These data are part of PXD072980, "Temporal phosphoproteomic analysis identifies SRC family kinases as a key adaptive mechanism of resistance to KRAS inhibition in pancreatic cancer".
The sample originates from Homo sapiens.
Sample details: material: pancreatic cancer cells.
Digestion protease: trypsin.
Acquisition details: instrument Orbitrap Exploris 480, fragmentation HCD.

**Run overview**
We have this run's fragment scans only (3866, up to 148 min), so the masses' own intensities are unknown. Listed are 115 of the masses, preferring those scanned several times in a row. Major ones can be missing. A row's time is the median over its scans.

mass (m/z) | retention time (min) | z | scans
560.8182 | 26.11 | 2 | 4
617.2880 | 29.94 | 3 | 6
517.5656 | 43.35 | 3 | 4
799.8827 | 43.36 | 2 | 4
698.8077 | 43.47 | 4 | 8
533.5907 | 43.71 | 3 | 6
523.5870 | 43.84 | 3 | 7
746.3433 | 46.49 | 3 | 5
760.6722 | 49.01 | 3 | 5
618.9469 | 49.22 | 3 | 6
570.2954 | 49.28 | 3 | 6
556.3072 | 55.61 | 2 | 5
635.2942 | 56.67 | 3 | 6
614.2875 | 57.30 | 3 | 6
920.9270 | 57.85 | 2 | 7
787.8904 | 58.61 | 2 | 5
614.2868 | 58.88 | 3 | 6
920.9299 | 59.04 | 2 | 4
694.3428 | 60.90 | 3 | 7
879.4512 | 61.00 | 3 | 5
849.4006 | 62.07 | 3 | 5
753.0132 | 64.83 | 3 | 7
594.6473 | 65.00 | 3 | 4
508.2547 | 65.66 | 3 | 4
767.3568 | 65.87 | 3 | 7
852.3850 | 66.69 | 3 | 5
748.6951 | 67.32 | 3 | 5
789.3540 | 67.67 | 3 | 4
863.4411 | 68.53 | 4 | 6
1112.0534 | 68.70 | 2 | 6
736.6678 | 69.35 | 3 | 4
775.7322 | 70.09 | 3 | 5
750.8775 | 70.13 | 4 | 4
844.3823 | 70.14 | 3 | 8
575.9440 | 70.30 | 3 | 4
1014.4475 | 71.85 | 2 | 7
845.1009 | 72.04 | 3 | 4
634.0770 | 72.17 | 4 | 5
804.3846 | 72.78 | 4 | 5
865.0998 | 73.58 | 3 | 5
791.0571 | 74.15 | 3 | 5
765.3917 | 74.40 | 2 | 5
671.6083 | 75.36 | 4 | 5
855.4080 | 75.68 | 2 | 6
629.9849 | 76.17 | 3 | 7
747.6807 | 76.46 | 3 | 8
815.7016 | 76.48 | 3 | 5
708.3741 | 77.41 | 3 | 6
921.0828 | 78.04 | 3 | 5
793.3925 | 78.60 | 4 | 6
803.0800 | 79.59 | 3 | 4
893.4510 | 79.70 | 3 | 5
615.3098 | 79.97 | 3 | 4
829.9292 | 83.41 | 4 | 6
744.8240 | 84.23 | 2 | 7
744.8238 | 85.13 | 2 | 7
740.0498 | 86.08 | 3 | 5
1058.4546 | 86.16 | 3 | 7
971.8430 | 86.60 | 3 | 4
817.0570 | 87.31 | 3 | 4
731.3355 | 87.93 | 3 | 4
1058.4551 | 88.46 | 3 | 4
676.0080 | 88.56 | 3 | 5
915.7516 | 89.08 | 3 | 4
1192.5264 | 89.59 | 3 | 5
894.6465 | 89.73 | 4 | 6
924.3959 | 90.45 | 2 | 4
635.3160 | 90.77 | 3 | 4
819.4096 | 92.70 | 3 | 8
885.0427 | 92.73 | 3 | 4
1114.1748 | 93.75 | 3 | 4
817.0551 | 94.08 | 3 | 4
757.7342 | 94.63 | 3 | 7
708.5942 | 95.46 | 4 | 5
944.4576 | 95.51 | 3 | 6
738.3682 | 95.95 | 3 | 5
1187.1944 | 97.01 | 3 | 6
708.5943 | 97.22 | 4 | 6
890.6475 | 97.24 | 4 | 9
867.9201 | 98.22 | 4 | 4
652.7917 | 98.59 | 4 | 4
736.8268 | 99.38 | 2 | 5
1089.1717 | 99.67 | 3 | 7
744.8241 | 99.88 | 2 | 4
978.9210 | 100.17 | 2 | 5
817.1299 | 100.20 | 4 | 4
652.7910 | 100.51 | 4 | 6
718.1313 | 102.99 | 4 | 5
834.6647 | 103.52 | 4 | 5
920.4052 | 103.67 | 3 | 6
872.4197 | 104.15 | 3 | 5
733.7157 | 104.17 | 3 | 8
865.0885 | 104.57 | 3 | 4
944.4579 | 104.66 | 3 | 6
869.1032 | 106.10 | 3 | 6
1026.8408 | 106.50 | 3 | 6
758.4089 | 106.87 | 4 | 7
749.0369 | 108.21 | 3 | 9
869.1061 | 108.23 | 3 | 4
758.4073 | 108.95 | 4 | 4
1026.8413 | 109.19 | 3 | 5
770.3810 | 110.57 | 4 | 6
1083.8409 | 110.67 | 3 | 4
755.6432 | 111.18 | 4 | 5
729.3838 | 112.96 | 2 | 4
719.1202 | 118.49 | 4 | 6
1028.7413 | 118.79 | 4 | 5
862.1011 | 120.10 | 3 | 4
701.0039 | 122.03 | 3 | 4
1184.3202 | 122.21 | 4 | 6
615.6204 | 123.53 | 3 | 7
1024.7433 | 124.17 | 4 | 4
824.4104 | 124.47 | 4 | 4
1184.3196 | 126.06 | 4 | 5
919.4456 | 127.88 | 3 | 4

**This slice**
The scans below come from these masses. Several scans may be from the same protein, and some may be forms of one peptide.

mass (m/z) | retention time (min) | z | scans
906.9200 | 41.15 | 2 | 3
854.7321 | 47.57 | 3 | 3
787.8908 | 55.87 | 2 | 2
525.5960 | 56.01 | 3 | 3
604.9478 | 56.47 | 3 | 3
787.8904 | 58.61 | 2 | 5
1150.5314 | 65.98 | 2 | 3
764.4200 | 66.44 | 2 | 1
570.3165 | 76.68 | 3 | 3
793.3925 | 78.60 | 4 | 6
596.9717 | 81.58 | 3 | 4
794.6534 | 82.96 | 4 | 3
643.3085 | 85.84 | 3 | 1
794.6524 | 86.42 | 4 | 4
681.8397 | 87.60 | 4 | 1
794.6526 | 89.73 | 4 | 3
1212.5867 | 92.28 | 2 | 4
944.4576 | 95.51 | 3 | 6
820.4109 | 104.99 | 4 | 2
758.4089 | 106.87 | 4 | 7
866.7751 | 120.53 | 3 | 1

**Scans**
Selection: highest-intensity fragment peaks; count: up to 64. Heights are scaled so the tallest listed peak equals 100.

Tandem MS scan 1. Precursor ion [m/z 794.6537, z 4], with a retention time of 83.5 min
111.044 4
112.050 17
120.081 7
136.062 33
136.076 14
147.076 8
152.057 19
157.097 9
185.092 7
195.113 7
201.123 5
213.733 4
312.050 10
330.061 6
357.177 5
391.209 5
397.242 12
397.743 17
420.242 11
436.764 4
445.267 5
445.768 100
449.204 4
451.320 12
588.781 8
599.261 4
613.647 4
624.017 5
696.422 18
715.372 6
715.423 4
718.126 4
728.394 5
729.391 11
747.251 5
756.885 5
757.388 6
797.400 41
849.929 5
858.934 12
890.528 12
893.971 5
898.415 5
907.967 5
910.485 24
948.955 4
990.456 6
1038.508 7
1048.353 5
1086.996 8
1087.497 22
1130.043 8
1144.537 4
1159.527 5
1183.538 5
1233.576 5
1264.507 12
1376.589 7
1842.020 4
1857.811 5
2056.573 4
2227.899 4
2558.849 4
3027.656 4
Match: [+304.2071]-DVYDIPPSHTTQGVY[+79.9663]DIPPSSAK[+304.2071]
Confidence: favoured
Next best: [+304.2071]-DVYDIPPSHTT[+79.9663]QGVYDIPPSSAK[+304.2071] (outside chance)
Source protein: Enhancer of filamentation 1 (NEDD9, Q14511)
Peaks accounted for (first sequence): 451.320 = y1+, 696.422 = y4+, 397.242 = y5++, 890.528 = y6+, 445.768 = y6++, 420.242 = b1+, 797.400 = b4+, 910.485 = b5+, 715.372 = b10++, 907.967 = b14++, 1086.996 = b16++, 436.764 = y6-H2O++, 756.885 = b11-H2O++, 157.097 = GV internal, 185.092 = PS internal, 195.113 = PP internal, 136.076 = imm Y, 757.388 = b11-H2O++ M+1

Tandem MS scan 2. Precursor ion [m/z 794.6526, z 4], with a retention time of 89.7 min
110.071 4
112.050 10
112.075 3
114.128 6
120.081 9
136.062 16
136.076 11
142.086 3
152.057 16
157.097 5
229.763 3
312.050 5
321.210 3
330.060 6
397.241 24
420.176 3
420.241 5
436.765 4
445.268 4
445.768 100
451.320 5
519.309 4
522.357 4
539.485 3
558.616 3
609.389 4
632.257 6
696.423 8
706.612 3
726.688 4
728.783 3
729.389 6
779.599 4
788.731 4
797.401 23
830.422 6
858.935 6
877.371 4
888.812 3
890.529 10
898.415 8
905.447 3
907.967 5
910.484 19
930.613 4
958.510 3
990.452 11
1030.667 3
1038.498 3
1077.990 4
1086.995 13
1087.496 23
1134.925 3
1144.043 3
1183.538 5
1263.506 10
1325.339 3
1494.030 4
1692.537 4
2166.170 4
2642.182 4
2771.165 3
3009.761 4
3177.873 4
Match: [+304.2071]-DVYDIPPSHTTQGVY[+79.9663]DIPPSSAK[+304.2071]
Confidence: uncertain
Next best: [+304.2071]-DVY[+79.9663]DIPPSHTTQGVYDIPPSSAK[+304.2071] (uncertain)
Source protein: Enhancer of filamentation 1 (NEDD9, Q14511)
Peaks accounted for (first sequence): 451.320 = y1+, 522.357 = y2+, 609.389 = y3+, 696.423 = y4+, 397.241 = y5++, 890.529 = y6+, 445.768 = y6++, 420.241 = b1+, 519.309 = b2+, 797.401 = b4+, 910.484 = b5+, 907.967 = b14++, 1086.995 = b16++, 436.765 = y6-H2O++, 1077.990 = b16-H2O++, 157.097 = GV internal, 110.071 = imm H, 136.076 = imm Y, 1087.496 = b16++ M+1

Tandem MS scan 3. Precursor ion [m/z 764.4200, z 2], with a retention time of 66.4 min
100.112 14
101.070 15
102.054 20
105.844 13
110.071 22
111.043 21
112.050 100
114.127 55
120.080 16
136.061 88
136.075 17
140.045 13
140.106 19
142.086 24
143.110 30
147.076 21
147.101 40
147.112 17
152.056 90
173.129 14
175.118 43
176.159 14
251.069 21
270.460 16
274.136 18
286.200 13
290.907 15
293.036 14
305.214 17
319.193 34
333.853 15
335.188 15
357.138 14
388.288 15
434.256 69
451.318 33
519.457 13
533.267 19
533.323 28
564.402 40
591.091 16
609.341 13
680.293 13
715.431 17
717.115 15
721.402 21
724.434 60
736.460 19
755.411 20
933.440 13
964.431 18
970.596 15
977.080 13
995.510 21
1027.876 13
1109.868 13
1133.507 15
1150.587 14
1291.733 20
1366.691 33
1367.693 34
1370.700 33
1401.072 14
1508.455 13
Match: [+304.2071]-EVSTY[+79.9663]IK[+304.2071]
Confidence: secure
Source protein: Elongation factor 1-alpha 1 (EEF1A1, P68104) (or a close relative)
Peaks accounted for: 451.318 = y1+, 564.402 = y2+, 995.510 = y5+, 434.256 = b1+, 533.323 = b2+, 721.402 = b4+, 964.431 = b5+, 715.431 = prec-H3PO4++, 755.411 = prec-H2O++, 102.054 = imm E, 136.075 = imm Y, 305.214 = intact tag

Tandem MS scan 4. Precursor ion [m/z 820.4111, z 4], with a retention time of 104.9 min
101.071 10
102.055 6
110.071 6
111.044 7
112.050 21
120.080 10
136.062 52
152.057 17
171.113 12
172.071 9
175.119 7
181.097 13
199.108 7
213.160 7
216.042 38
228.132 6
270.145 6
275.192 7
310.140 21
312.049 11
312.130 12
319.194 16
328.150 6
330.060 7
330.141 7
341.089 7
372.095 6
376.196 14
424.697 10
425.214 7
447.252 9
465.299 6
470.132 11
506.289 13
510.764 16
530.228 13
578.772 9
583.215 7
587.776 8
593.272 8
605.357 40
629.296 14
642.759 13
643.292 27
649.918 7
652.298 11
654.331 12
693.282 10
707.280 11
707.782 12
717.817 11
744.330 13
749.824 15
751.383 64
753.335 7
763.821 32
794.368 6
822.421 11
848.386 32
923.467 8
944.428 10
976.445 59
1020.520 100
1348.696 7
Match: [+304.2071]-SNVY[+79.9663]QPTEMAVVLNGGTIPTAPPSHTGR
Confidence: probable
Source protein: G-protein coupled receptor family C group 5 member B (GPRC5B, Q9NZH0)
Peaks accounted for: 175.119 = y1+, 654.331 = y6+, 751.383 = y7+, 376.196 = y7++, 822.421 = y8+, 923.467 = y9+, 1020.520 = y10+, 510.764 = y10++, 1348.696 = y14+, 506.289 = b2+, 605.357 = b3+, 848.386 = b4+, 976.445 = b5+, 270.145 = PTA internal, 310.140 = PTE-H2O internal, 328.150 = PTE internal, 330.141 = NGGT internal, 530.228 = PTEMA internal, 629.296 = PTEMAV internal, 101.071 = imm Q, 102.055 = imm E, 110.071 = imm H, 216.042 = imm Y(ph)

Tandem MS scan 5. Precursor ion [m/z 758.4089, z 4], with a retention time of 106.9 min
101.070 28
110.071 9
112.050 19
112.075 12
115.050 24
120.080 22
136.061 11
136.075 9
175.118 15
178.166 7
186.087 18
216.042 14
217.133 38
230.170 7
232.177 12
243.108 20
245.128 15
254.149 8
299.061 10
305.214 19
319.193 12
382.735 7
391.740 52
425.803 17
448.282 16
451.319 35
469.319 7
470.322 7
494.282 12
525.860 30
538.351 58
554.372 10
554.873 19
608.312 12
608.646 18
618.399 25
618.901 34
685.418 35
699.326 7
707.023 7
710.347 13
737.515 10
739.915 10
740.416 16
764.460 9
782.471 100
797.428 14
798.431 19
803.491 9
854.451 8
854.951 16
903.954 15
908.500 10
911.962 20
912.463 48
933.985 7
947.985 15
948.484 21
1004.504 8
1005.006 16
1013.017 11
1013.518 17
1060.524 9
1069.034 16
Match: [+304.2071]-K[+304.2071]LSLGQY[+79.9663]DNDAGGQLPFSK[+304.2071]
Confidence: secure
Source protein: Tensin-3 (TNS3, Q68CZ2)
Peaks accounted for: 451.319 = y1+, 538.351 = y2+, 685.418 = y3+, 782.471 = y4+, 391.740 = y4++, 448.282 = y5++, 737.515 = b1+, 425.803 = b2++, 469.319 = b3++, 525.860 = b4++, 554.372 = b5++, 618.399 = b6++, 739.915 = b7++, 797.428 = b8++, 854.451 = b9++, 911.962 = b10++, 1004.504 = b13++, 764.460 = y4-H2O+, 382.735 = y4-H2O++, 115.050 = GG internal, 186.087 = GQ internal, 217.133 = PF-CO internal, 243.108 = GGQ internal, 245.128 = PF internal, 101.070 = imm Q, 120.080 = imm F, 136.075 = imm Y, 216.042 = imm Y(ph), 305.214 = intact tag, 618.901 = b6++ M+1, 740.416 = b7++ M+1, 854.951 = b9++ M+1, 1005.006 = b13++ M+1

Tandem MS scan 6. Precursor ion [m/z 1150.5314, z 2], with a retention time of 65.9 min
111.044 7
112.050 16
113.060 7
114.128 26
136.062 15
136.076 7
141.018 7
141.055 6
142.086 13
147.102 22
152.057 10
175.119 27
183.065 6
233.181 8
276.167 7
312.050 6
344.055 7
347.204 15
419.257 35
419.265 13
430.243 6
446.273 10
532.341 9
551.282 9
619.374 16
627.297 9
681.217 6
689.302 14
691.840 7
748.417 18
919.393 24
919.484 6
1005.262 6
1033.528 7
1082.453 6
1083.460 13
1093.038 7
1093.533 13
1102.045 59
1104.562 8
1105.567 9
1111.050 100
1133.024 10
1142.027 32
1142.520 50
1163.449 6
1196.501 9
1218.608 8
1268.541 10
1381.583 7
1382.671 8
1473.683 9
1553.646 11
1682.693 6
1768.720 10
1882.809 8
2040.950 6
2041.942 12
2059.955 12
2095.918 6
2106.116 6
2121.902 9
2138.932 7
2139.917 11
Match: [+304.2071]-NLSEGNNANYTEY[+79.9663]VATR
Confidence: secure
Source protein: Cyclin-dependent kinase-like 5 (CDKL5, O76039)
Peaks accounted for: 175.119 = y1+, 276.167 = y2+, 347.204 = y3+, 446.273 = y4+, 689.302 = y5+, 919.393 = y7+, 1082.453 = y8+, 1196.501 = y9+, 1381.583 = y11+, 1768.720 = y15+, 419.257 = b1+, 532.341 = b2+, 619.374 = b3+, 748.417 = b4+, 919.484 = b6+, 1033.528 = b7+, 1104.562 = b8+, 1218.608 = b9+, 1142.027 = prec-NH3++, 136.076 = imm Y, 1105.567 = b8+ M+1, 1142.520 = prec-NH3++ M+1

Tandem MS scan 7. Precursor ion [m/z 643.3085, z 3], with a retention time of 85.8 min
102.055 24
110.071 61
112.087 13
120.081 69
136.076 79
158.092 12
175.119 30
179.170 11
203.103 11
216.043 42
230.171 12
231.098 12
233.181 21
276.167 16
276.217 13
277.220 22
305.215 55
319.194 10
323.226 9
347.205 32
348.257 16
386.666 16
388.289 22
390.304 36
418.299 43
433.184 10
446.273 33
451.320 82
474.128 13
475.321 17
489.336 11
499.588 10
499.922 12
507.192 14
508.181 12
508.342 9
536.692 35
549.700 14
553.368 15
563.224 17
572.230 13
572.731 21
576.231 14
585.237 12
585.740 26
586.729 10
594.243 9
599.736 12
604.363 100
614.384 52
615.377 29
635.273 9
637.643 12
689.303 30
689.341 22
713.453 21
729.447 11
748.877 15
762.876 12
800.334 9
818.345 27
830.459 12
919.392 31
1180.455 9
Match: [+304.2071]-LGEGS[+79.9663]Y[+79.9663]GSVYK[+304.2071]
Confidence: favoured
Next best: [+304.2071]-LGEGSY[+79.9663]GS[+79.9663]VYK[+304.2071] (outside chance); [+304.2071]-LGEGS[+79.9663]YGS[+79.9663]VYK[+304.2071] (outside chance)
Source protein: Serine/threonine-protein kinase 4 (STK4, Q13043)
Peaks accounted for (first sequence): 451.320 = y1+, 614.384 = y2+, 713.453 = y3+, 418.299 = b1+, 475.321 = b2+, 604.363 = b3+, 390.304 = a1+, 102.055 = imm E, 136.076 = imm Y, 216.043 = imm Y(ph), 305.215 = intact tag

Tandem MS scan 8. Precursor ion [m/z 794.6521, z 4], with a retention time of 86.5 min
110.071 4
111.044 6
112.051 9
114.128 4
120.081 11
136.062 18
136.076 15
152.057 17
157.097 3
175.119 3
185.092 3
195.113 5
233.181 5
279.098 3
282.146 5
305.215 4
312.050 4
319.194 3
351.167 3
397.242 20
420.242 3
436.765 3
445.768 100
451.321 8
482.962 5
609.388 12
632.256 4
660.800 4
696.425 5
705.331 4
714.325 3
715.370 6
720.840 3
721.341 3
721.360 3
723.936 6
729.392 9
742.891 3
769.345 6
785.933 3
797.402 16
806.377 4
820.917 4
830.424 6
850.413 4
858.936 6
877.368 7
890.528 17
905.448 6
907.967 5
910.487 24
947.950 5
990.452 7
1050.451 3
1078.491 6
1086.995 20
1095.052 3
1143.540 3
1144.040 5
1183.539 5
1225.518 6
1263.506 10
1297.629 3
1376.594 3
Match: [+304.2071]-DVYDIPPSHTTQGVY[+79.9663]DIPPSSAK[+304.2071]
Confidence: probable
Next best: [+304.2071]-DVYDIPPSHTT[+79.9663]QGVYDIPPSSAK[+304.2071] (outside chance)
Source protein: Enhancer of filamentation 1 (NEDD9, Q14511)
Peaks accounted for (first sequence): 451.321 = y1+, 609.388 = y3+, 696.425 = y4+, 397.242 = y5++, 890.528 = y6+, 445.768 = y6++, 420.242 = b1+, 797.402 = b4+, 910.487 = b5+, 715.370 = b10++, 907.967 = b14++, 1086.995 = b16++, 1143.540 = b17++, 436.765 = y6-H2O++, 820.917 = b12-H2O++, 1078.491 = b16-NH3++, 157.097 = GV internal, 185.092 = PS internal, 195.113 = PP internal, 279.098 = YD internal, 282.146 = PPS internal, 110.071 = imm H, 136.076 = imm Y, 305.215 = intact tag, 1144.040 = b17++ M+1

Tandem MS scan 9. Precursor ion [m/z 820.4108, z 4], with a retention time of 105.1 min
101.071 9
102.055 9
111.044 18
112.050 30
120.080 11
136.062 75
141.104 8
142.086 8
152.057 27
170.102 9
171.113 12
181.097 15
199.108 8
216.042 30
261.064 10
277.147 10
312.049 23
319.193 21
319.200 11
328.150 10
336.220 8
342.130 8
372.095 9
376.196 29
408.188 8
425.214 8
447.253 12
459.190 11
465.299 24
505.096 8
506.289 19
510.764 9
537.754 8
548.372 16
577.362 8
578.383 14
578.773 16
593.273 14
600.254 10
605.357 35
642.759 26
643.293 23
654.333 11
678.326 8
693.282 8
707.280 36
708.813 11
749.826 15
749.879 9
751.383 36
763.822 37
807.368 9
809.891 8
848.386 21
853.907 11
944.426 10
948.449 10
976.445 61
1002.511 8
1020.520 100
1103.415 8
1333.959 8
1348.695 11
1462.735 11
Same precursor as scan 4 and at about the same time. Recurring here: scan 4's b4+, b5+, y6+, y7+, y7++, y10+, y10++ and y14+.
Match: [+304.2071]-SNVY[+79.9663]QPTEMAVVLNGGTIPTAPPSHTGR
Confidence: probable
Source protein: G-protein coupled receptor family C group 5 member B (GPRC5B, Q9NZH0)
Peaks accounted for: 654.333 = y6+, 751.383 = y7+, 376.196 = y7++, 1020.520 = y10+, 510.764 = y10++, 1348.695 = y14+, 1462.735 = y15+, 506.289 = b2+, 605.357 = b3+, 848.386 = b4+, 976.445 = b5+, 1002.511 = y10-H2O+, 577.362 = a3+, 948.449 = a5+, 328.150 = PTE internal, 459.190 = PTEM internal, 101.071 = imm Q, 102.055 = imm E, 216.042 = imm Y(ph)

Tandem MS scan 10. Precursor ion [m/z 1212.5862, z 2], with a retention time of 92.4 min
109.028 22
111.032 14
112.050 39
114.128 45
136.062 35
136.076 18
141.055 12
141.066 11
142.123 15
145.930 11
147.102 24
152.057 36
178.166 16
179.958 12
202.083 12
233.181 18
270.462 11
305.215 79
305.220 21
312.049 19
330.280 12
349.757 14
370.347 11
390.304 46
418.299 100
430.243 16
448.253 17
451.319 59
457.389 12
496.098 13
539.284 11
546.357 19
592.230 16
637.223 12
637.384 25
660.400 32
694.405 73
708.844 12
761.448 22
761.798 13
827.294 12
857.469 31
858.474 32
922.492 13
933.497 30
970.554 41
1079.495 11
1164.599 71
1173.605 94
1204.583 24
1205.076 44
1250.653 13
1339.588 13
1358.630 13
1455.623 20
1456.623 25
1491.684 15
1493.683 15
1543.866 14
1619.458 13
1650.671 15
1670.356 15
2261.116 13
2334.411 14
Match: [+304.2071]-IQNTGDY[+79.9663]YDLYGGEK[+304.2071]
Confidence: favoured
Next best: [+304.2071]-IQNTGDYY[+79.9663]DLYGGEK[+304.2071] (outside chance)
Source protein: Tyrosine-protein phosphatase non-receptor type 11 (PTPN11, Q06124)
Peaks accounted for (first sequence): 451.319 = y1+, 637.384 = y3+, 694.405 = y4+, 857.469 = y5+, 970.554 = y6+, 1491.684 = y9+, 418.299 = b1+, 546.357 = b2+, 660.400 = b3+, 761.448 = b4+, 933.497 = b6+, 1339.588 = b8+, 390.304 = a1+, 136.076 = imm Y, 305.215 = intact tag, 858.474 = y5+ M+1

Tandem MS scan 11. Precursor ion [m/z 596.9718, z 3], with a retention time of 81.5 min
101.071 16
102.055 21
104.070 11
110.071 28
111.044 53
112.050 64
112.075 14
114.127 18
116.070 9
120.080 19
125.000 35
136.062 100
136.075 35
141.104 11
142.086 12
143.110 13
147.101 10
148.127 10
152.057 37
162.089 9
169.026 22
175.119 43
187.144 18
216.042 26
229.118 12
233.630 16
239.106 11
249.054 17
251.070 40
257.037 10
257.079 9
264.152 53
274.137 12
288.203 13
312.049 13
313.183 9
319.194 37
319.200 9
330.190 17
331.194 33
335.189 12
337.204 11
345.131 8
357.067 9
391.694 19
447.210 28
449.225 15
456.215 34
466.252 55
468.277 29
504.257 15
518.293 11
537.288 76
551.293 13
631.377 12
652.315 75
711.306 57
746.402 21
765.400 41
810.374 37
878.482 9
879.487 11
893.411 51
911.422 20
Match: [+304.2071]-YY[+79.9663]VTIIDAPGHR
Confidence: secure
Source protein: Elongation factor 1-alpha 1 (EEF1A1, P68104) (or a close relative)
Peaks accounted for: 175.119 = y1+, 466.252 = y4+, 233.630 = y4++, 537.288 = y5+, 652.315 = y6+, 765.400 = y7+, 878.482 = y8+, 468.277 = b1+, 711.306 = b2+, 810.374 = b3+, 911.422 = b4+, 449.225 = y4-NH3+, 893.411 = b4-H2O+, 110.071 = imm H, 136.075 = imm Y, 216.042 = imm Y(ph)

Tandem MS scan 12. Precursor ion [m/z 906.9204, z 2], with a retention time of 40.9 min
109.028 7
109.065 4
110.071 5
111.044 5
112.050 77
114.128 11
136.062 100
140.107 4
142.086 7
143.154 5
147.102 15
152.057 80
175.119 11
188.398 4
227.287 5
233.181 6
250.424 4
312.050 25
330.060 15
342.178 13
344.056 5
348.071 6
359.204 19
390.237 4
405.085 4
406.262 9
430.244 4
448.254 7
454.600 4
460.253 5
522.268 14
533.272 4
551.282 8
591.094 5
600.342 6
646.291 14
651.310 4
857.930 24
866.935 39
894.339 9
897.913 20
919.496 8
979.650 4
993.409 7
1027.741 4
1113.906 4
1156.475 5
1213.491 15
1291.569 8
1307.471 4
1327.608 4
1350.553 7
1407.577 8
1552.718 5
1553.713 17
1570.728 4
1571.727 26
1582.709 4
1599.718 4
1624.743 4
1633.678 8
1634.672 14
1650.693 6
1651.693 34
Match: [+304.2071]-TGHGYVY[+79.9663]EYPSR
Confidence: secure
Source protein: Enhancer of filamentation 1 (NEDD9, Q14511)
Peaks accounted for: 175.119 = y1+, 359.204 = y3+, 522.268 = y4+, 651.310 = y5+, 894.339 = y6+, 993.409 = y7+, 1156.475 = y8+, 1213.491 = y9+, 1350.553 = y10+, 1407.577 = y11+, 406.262 = b1+, 600.342 = b3+, 919.496 = b6+, 460.253 = b6++, 1291.569 = b8+, 646.291 = b8++, 342.178 = y3-NH3+, 857.930 = prec-H3PO4++, 897.913 = prec-H2O++, 110.071 = imm H

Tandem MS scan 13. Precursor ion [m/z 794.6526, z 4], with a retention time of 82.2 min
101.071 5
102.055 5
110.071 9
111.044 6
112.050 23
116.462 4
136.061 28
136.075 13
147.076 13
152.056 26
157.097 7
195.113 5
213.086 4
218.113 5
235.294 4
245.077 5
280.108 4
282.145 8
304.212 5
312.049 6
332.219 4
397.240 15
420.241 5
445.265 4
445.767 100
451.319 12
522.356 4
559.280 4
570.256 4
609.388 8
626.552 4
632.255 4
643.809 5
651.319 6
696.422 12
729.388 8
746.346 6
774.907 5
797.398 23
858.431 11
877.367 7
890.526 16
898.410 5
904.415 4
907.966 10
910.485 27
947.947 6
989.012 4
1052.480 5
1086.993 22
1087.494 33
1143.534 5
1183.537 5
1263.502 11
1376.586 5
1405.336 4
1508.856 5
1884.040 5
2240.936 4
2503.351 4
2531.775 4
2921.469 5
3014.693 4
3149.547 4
Same precursor as scan 8, but 4 min earlier. Shared peaks include scan 8's b16++, b17++, y1+, y3+, y4+, y5++, y6+ and y6++.
Match: [+304.2071]-DVYDIPPSHTTQGVY[+79.9663]DIPPSSAK[+304.2071]
Confidence: probable
Source protein: Enhancer of filamentation 1 (NEDD9, Q14511)
Peaks accounted for: 451.319 = y1+, 522.356 = y2+, 609.388 = y3+, 696.422 = y4+, 397.240 = y5++, 890.526 = y6+, 445.767 = y6++, 420.241 = b1+, 797.398 = b4+, 910.485 = b5+, 858.431 = b13++, 907.966 = b14++, 1086.993 = b16++, 1143.534 = b17++, 1183.537 = b18-NH3++, 157.097 = GV internal, 195.113 = PP internal, 282.145 = PPS internal, 101.071 = imm Q, 110.071 = imm H, 136.075 = imm Y, 1087.494 = b16++ M+1

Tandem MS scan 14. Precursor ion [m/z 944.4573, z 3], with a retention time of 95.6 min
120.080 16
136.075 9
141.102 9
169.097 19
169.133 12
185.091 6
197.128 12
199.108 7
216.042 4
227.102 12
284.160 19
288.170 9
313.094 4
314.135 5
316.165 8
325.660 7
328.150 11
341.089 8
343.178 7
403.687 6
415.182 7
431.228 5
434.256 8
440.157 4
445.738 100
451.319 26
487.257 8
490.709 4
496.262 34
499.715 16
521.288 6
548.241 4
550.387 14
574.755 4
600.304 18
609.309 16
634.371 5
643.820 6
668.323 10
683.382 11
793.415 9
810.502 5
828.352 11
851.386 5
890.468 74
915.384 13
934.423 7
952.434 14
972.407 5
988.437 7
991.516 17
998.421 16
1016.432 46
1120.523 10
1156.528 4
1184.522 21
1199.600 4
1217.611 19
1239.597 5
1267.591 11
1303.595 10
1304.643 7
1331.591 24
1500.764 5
Match: [+304.2071]-ESM[+15.9949]C[+57.0215]STPAFPVSPETPY[+79.9663]VK[+304.2071]
Confidence: secure
Source protein: Tensin-3 (TNS3, Q68CZ2)
Peaks accounted for: 451.319 = y1+, 550.387 = y2+, 793.415 = y3+, 890.468 = y4+, 445.738 = y4++, 991.516 = y5+, 496.262 = y5++, 1217.611 = y7+, 609.309 = y7++, 1304.643 = y8+, 1500.764 = y10+, 434.256 = b1+, 521.288 = b2+, 668.323 = b3+, 828.352 = b4+, 915.384 = b5+, 1016.432 = b6+, 1184.522 = b8+, 1331.591 = b9+, 487.257 = y5-H2O++, 1199.600 = y7-H2O+, 600.304 = y7-H2O++, 643.820 = y8-H2O++, 851.386 = b5-CH4SO+, 952.434 = b6-CH4SO+, 998.421 = b6-H2O+, 1120.523 = b8-CH4SO+, 1267.591 = b9-CH4SO+, 988.437 = a6+, 1156.528 = a8+, 1303.595 = a9+, 141.102 = PA-CO internal, 169.097 = PA internal, 169.133 = PV-CO internal, 185.091 = SP internal, 197.128 = PV internal, 199.108 = TP internal, 227.102 = PE internal, 284.160 = PVS internal, 313.094 = PY[+79.9663]-CO internal, 314.135 = SPE internal, 316.165 = PAF internal, 328.150 = PET internal, 341.089 = PY[+79.9663] internal, 415.182 = SPET internal, 431.228 = FPVS internal, 440.157 = PY[+79.9663]V internal, 120.080 = imm F, 136.075 = imm Y, 216.042 = imm Y(ph)

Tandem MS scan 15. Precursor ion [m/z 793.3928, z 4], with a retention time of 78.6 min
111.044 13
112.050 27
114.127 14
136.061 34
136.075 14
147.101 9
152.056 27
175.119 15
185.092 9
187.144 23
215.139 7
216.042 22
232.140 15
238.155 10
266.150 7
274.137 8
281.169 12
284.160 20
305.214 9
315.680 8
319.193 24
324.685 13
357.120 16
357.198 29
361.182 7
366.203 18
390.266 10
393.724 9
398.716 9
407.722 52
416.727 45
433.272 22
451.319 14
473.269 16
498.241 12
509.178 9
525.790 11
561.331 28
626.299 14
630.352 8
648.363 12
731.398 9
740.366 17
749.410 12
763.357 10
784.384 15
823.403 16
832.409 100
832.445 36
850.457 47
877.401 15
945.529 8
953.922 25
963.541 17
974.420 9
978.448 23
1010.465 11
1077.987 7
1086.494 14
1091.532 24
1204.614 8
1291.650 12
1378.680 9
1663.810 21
Match: [+304.2071]-QQSTTLSTLY[+79.9663]PSTSSLLTNHQHEGR
Confidence: probable
Source protein: Signal transducing adapter molecule 1 (STAM, Q92783)
Peaks accounted for: 175.119 = y1+, 232.140 = y2+, 361.182 = y3+, 498.241 = y4+, 626.299 = y5+, 763.357 = y6+, 877.401 = y7+, 978.448 = y8+, 1091.532 = y9+, 1204.614 = y10+, 1291.650 = y11+, 1378.680 = y12+, 740.366 = y13++, 1663.810 = y15+, 832.409 = y15++, 953.922 = y16++, 1010.465 = y17++, 433.272 = b1+, 561.331 = b2+, 648.363 = b3+, 749.410 = b4+, 850.457 = b5+, 963.541 = b6+, 823.403 = y15-H2O++, 630.352 = b3-H2O+, 731.398 = b4-H2O+, 832.445 = b5-H2O+, 945.529 = b6-H2O+, 185.092 = PS internal, 187.144 = TL-CO internal, 215.139 = TL internal, 357.120 = LY[+79.9663] internal, 136.075 = imm Y, 216.042 = imm Y(ph), 305.214 = intact tag

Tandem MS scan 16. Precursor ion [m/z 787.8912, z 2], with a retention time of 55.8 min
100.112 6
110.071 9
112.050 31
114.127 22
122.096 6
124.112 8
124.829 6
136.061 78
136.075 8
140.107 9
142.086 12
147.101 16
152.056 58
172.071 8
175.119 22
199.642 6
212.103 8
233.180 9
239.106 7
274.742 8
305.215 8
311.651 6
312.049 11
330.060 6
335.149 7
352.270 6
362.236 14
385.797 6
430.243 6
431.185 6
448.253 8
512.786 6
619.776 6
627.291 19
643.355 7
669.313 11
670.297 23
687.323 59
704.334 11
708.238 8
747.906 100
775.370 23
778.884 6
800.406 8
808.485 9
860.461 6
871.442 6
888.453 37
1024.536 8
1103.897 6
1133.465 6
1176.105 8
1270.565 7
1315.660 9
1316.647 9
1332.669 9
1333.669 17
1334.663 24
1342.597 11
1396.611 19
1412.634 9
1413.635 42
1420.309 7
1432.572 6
Match: [+304.2071]-GVY[+79.9663]AIPPSAC[+57.0215]R
Confidence: secure
Source protein: Enhancer of filamentation 1 (NEDD9, Q14511)
Peaks accounted for: 175.119 = y1+, 335.149 = y2+, 687.323 = y6+, 800.406 = y7+, 871.442 = y8+, 362.236 = b1+, 704.334 = b3+, 775.370 = b4+, 888.453 = b5+, 669.313 = y6-H2O+, 670.297 = y6-NH3+, 860.461 = a5+, 778.884 = prec-H2O++, 136.075 = imm Y, 305.215 = intact tag

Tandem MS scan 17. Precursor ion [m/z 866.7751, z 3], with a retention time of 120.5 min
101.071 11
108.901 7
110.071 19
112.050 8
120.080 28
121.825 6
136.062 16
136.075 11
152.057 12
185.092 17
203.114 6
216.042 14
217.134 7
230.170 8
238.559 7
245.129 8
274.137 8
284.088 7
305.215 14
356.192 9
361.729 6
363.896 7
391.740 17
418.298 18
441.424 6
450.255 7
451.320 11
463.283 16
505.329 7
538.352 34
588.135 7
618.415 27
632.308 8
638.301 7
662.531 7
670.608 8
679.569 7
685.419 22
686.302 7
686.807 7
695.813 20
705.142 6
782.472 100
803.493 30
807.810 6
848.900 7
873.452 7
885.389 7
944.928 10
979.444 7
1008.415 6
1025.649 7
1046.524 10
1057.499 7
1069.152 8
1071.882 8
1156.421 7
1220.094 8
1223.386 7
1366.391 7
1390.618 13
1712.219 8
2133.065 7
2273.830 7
Relative to scan 5, this peptide measures about 432.30 Da lighter. Shared peaks include that scan's y1+, y2+, y3+, y4+ and y4++.
Match: [+304.2071]-LSLGQY[+79.9663]DNDAGGQLPFSK[+304.2071]
Confidence: secure
Source protein: Tensin-3 (TNS3, Q68CZ2)
Peaks accounted for: 451.320 = y1+, 538.352 = y2+, 685.419 = y3+, 782.472 = y4+, 391.740 = y4++, 418.298 = b1+, 505.329 = b2+, 618.415 = b3+, 803.493 = b5+, 1046.524 = b6+, 1390.618 = b9+, 217.134 = PF-CO internal, 245.129 = PF internal, 356.192 = GGQL internal, 588.135 = Y[+79.9663]DND internal, 101.071 = imm Q, 120.080 = imm F, 136.075 = imm Y, 216.042 = imm Y(ph), 305.215 = intact tag

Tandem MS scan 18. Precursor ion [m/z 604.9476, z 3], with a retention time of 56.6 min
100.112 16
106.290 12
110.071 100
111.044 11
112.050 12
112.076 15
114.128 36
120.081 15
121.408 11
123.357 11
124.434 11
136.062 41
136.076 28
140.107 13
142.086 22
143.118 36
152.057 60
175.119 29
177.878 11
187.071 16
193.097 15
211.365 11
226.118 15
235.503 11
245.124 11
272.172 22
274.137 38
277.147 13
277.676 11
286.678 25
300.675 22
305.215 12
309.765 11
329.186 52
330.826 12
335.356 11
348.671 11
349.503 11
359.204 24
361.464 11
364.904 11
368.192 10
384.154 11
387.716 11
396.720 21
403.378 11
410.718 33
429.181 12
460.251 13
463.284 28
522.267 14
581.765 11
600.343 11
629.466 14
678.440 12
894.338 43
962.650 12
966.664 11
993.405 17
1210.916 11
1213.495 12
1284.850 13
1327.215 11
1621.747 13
The same neutral mass as scan 12, at another charge, but 16 min later. Recurring here: that scan's b3+, b6++, y1+, y3+, y4+, y6+, y7+ and y9+.
Match: [+304.2071]-TGHGYVY[+79.9663]EYPSR
Confidence: secure
Source protein: Enhancer of filamentation 1 (NEDD9, Q14511)
Peaks accounted for: 175.119 = y1+, 359.204 = y3+, 522.267 = y4+, 894.338 = y6+, 993.405 = y7+, 1213.495 = y9+, 463.284 = b2+, 600.343 = b3+, 300.675 = b3++, 329.186 = b4++, 410.718 = b5++, 460.251 = b6++, 581.765 = b7++, 245.124 = y2-NH3+, 110.071 = imm H, 136.076 = imm Y, 305.215 = intact tag

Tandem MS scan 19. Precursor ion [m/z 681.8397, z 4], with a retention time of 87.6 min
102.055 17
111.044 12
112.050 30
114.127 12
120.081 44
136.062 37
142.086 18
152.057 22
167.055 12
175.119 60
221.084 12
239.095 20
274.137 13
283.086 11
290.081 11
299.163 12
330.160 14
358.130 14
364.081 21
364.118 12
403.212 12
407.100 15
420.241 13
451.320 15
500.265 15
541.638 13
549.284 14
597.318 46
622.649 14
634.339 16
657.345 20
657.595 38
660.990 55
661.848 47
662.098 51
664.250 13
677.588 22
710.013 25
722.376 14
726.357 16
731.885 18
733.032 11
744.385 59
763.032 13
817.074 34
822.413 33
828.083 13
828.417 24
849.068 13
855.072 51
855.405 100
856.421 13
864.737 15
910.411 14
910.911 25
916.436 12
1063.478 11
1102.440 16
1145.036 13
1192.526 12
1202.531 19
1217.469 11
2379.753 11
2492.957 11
Match: [+304.2071]-DEAGLREK[+304.2071]DY[+79.9663]DFPPPMR
Confidence: secure
Source protein: Enhancer of filamentation 1 (NEDD9, Q14511)
Peaks accounted for: 175.119 = y1+, 403.212 = y3+, 500.265 = y4+, 597.318 = y5+, 299.163 = y5++, 744.385 = y6+, 1102.440 = y8+, 1217.469 = y9+, 420.241 = b1+, 549.284 = b2+, 541.638 = b9+++, 622.649 = b10+++, 660.990 = b11+++, 710.013 = b12+++, 657.345 = prec-H3PO4++++, 677.588 = prec-NH3++++, 102.055 = imm E, 120.081 = imm F, 657.595 = prec-H3PO4++++ M+1

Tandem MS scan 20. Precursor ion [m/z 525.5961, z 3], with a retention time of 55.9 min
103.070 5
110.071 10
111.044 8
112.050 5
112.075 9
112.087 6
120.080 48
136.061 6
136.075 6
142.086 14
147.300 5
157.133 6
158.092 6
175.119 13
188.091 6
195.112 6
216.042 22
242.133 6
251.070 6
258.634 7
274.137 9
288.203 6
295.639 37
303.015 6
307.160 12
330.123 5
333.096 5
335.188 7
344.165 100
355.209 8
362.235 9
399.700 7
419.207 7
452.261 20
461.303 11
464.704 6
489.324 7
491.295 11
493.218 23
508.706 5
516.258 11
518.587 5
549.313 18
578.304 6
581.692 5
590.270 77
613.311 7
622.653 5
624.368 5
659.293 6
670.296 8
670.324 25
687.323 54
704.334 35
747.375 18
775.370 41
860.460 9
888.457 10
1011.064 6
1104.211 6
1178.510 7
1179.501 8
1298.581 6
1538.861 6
Same neutral mass as scan 16, in a different charge state and at about the same time. Shared peaks include that scan's b1+, b3+, b4+, b5+, y1+ and y6+.
Match: [+304.2071]-GVY[+79.9663]AIPPSAC[+57.0215]R
Confidence: secure
Source protein: Enhancer of filamentation 1 (NEDD9, Q14511)
Peaks accounted for: 175.119 = y1+, 493.218 = y4+, 590.270 = y5+, 295.639 = y5++, 687.323 = y6+, 344.165 = y6++, 362.235 = b1+, 461.303 = b2+, 704.334 = b3+, 775.370 = b4+, 888.457 = b5+, 158.092 = y1-NH3+, 670.296 = y6-NH3+, 747.375 = a4+, 860.460 = a5+, 195.112 = PP internal, 112.087 = imm R-NH3, 136.075 = imm Y, 216.042 = imm Y(ph)

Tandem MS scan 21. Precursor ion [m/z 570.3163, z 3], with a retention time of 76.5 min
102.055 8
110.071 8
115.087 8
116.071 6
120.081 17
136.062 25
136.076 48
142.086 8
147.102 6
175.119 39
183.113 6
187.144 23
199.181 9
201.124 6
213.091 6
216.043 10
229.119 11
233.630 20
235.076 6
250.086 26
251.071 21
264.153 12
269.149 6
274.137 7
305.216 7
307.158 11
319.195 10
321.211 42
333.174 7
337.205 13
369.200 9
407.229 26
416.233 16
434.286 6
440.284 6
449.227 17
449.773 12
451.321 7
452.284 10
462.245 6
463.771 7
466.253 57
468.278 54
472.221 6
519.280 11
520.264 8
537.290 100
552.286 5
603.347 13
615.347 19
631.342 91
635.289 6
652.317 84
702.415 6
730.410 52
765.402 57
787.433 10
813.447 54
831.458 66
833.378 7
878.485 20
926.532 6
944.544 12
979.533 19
Relative to scan 11, this peptide measures about 79.97 Da lighter. Recurring here: that scan's b1+, y1+, y4+, y4++, y5+, y6+, y7+ and y8+. Moved by the same mass: scan 11's b2+ to 631.342, b3+ to 730.410, b4+ to 831.458.
Match: [+304.2071]-YYVTIIDAPGHR
Confidence: secure
Source protein: Elongation factor 1-alpha 1 (EEF1A1, P68104) (or a close relative)
Peaks accounted for: 175.119 = y1+, 369.200 = y3+, 466.253 = y4+, 233.630 = y4++, 537.290 = y5+, 269.149 = y5++, 652.317 = y6+, 765.402 = y7+, 878.485 = y8+, 979.533 = y9+, 468.278 = b1+, 631.342 = b2+, 730.410 = b3+, 831.458 = b4+, 944.544 = b5+, 449.227 = y4-NH3+, 520.264 = y5-NH3+, 635.289 = y6-NH3+, 813.447 = b4-H2O+, 926.532 = b5-H2O+, 440.284 = a1+, 603.347 = a2+, 702.415 = a3+, 183.113 = VT-H2O internal, 201.124 = VT internal, 229.119 = ID internal, 110.071 = imm H, 136.076 = imm Y, 305.216 = intact tag

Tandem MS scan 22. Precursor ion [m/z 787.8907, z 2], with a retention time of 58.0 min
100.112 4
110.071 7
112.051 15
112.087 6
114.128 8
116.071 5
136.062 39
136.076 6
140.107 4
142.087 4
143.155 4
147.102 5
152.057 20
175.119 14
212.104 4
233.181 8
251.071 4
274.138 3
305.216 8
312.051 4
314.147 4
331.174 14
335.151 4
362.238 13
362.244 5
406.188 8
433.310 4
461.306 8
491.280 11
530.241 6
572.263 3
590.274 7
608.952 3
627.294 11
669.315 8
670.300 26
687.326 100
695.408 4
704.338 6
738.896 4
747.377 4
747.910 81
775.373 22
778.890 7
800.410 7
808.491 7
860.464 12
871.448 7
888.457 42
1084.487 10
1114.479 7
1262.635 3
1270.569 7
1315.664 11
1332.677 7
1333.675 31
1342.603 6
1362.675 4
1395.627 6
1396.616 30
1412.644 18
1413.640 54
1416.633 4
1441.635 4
The same neutral mass as scan 20, at another charge, but 2 min later. Shared peaks include scan 20's b1+, b2+, b3+, b4+, b5+, y1+, y5+ and y6+.
Match: [+304.2071]-GVY[+79.9663]AIPPSAC[+57.0215]R
Confidence: secure
Source protein: Enhancer of filamentation 1 (NEDD9, Q14511)
Peaks accounted for: 175.119 = y1+, 335.151 = y2+, 406.188 = y3+, 590.274 = y5+, 687.326 = y6+, 800.410 = y7+, 871.448 = y8+, 1114.479 = y9+, 362.238 = b1+, 461.306 = b2+, 704.338 = b3+, 775.373 = b4+, 888.457 = b5+, 572.263 = y5-H2O+, 669.315 = y6-H2O+, 670.300 = y6-NH3+, 433.310 = a2+, 747.377 = a4+, 860.464 = a5+, 778.890 = prec-H2O++, 112.087 = imm R-NH3, 136.076 = imm Y, 305.216 = intact tag

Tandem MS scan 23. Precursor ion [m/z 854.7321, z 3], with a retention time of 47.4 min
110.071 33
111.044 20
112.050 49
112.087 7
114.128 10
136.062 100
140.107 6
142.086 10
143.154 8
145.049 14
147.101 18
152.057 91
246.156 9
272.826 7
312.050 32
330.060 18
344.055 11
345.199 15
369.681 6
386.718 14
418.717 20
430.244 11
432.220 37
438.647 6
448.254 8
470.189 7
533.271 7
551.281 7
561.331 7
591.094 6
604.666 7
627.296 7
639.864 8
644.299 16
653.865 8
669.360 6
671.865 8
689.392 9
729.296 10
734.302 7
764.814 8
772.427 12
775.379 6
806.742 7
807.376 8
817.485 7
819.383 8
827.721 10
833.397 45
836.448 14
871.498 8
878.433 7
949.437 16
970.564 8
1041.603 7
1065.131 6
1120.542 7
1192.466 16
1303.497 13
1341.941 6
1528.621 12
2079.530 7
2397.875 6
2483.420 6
Match: [+304.2071]-QQQM[+15.9949]VVAHQY[+79.9663]SFAPDGEAR
Confidence: secure
Source protein: Tensin-3 (TNS3, Q68CZ2)
Peaks accounted for: 246.156 = y2+, 432.220 = y4+, 644.299 = y6+, 949.437 = y9+, 1192.466 = y10+, 729.296 = y12++, 1528.621 = y13+, 764.814 = y13++, 561.331 = b2+, 689.392 = b3+, 807.376 = b10++, 1303.497 = y11-NH3+, 772.427 = b4-CH4SO+, 871.498 = b5-CH4SO+, 970.564 = b6-CH4SO+, 1041.603 = b7-CH4SO+, 833.397 = prec-CH4SO+++, 470.189 = PDGEA internal, 110.071 = imm H, 112.087 = imm R-NH3

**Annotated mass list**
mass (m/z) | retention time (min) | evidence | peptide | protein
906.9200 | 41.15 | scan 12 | [+304.2071]-TGHGYVY[+79.9663]EYPSR | NEDD9
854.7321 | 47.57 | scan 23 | [+304.2071]-QQQM[+15.9949]VVAHQY[+79.9663]SFAPDGEAR | TNS3
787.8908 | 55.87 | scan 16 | [+304.2071]-GVY[+79.9663]AIPPSAC[+57.0215]R | NEDD9
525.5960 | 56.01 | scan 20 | [+304.2071]-GVY[+79.9663]AIPPSAC[+57.0215]R | NEDD9
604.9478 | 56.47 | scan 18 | [+304.2071]-TGHGYVY[+79.9663]EYPSR | NEDD9
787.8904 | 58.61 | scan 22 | [+304.2071]-GVY[+79.9663]AIPPSAC[+57.0215]R | NEDD9
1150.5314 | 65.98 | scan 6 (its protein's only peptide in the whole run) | [+304.2071]-NLSEGNNANYTEY[+79.9663]VATR | CDKL5 (rests on one peptide)
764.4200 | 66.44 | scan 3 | [+304.2071]-EVSTY[+79.9663]IK[+304.2071] | EEF1A1 (or a close relative)
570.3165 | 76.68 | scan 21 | [+304.2071]-YYVTIIDAPGHR | EEF1A1 (or a close relative)
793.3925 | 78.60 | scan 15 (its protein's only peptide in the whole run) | [+304.2071]-QQSTTLSTLY[+79.9663]PSTSSLLTNHQHEGR | STAM (rests on one peptide)
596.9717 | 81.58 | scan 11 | [+304.2071]-YY[+79.9663]VTIIDAPGHR | EEF1A1 (or a close relative)
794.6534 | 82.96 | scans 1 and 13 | [+304.2071]-DVYDIPPSHTTQGVY[+79.9663]DIPPSSAK[+304.2071] | NEDD9
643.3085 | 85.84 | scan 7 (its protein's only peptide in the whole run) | [+304.2071]-LGEGS[+79.9663]Y[+79.9663]GSVYK[+304.2071] (site uncertain) | STK4 (rests on one peptide)
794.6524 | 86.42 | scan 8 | [+304.2071]-DVYDIPPSHTTQGVY[+79.9663]DIPPSSAK[+304.2071] (site uncertain) | NEDD9
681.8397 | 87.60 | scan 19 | [+304.2071]-DEAGLREK[+304.2071]DY[+79.9663]DFPPPMR | NEDD9
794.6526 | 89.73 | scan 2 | [+304.2071]-DVYDIPPSHTTQGVY[+79.9663]DIPPSSAK[+304.2071] (site uncertain) | NEDD9
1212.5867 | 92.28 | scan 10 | [+304.2071]-IQNTGDY[+79.9663]YDLYGGEK[+304.2071] (site uncertain) | PTPN11
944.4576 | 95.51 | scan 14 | [+304.2071]-ESM[+15.9949]C[+57.0215]STPAFPVSPETPY[+79.9663]VK[+304.2071] | TNS3
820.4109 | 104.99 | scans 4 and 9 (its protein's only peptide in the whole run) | [+304.2071]-SNVY[+79.9663]QPTEMAVVLNGGTIPTAPPSHTGR | GPRC5B (rests on one peptide)
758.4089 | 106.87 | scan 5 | [+304.2071]-K[+304.2071]LSLGQY[+79.9663]DNDAGGQLPFSK[+304.2071] | TNS3
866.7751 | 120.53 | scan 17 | [+304.2071]-LSLGQY[+79.9663]DNDAGGQLPFSK[+304.2071] | TNS3

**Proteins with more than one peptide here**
- Scans 1, 2, 8, 12, 13, 16, 18, 19, 20 and 22: 4 peptides of Enhancer of filamentation 1 (NEDD9, Q14511). These scans cover residues 160-171, 175-197 and 221-248 of its 834 residues.
- Scans 3, 11 and 21: 2 peptides of Elongation factor 1-alpha 1 (EEF1A1, P68104). These scans cover residues 85-96 and 173-179 of its 462 residues. Each could also come from a close relative.
- Scans 5, 14, 17 and 23: 4 peptides of Tensin-3 (TNS3, Q68CZ2). These scans cover residues 592-610, 774-792 and 839-857 of its 1445 residues.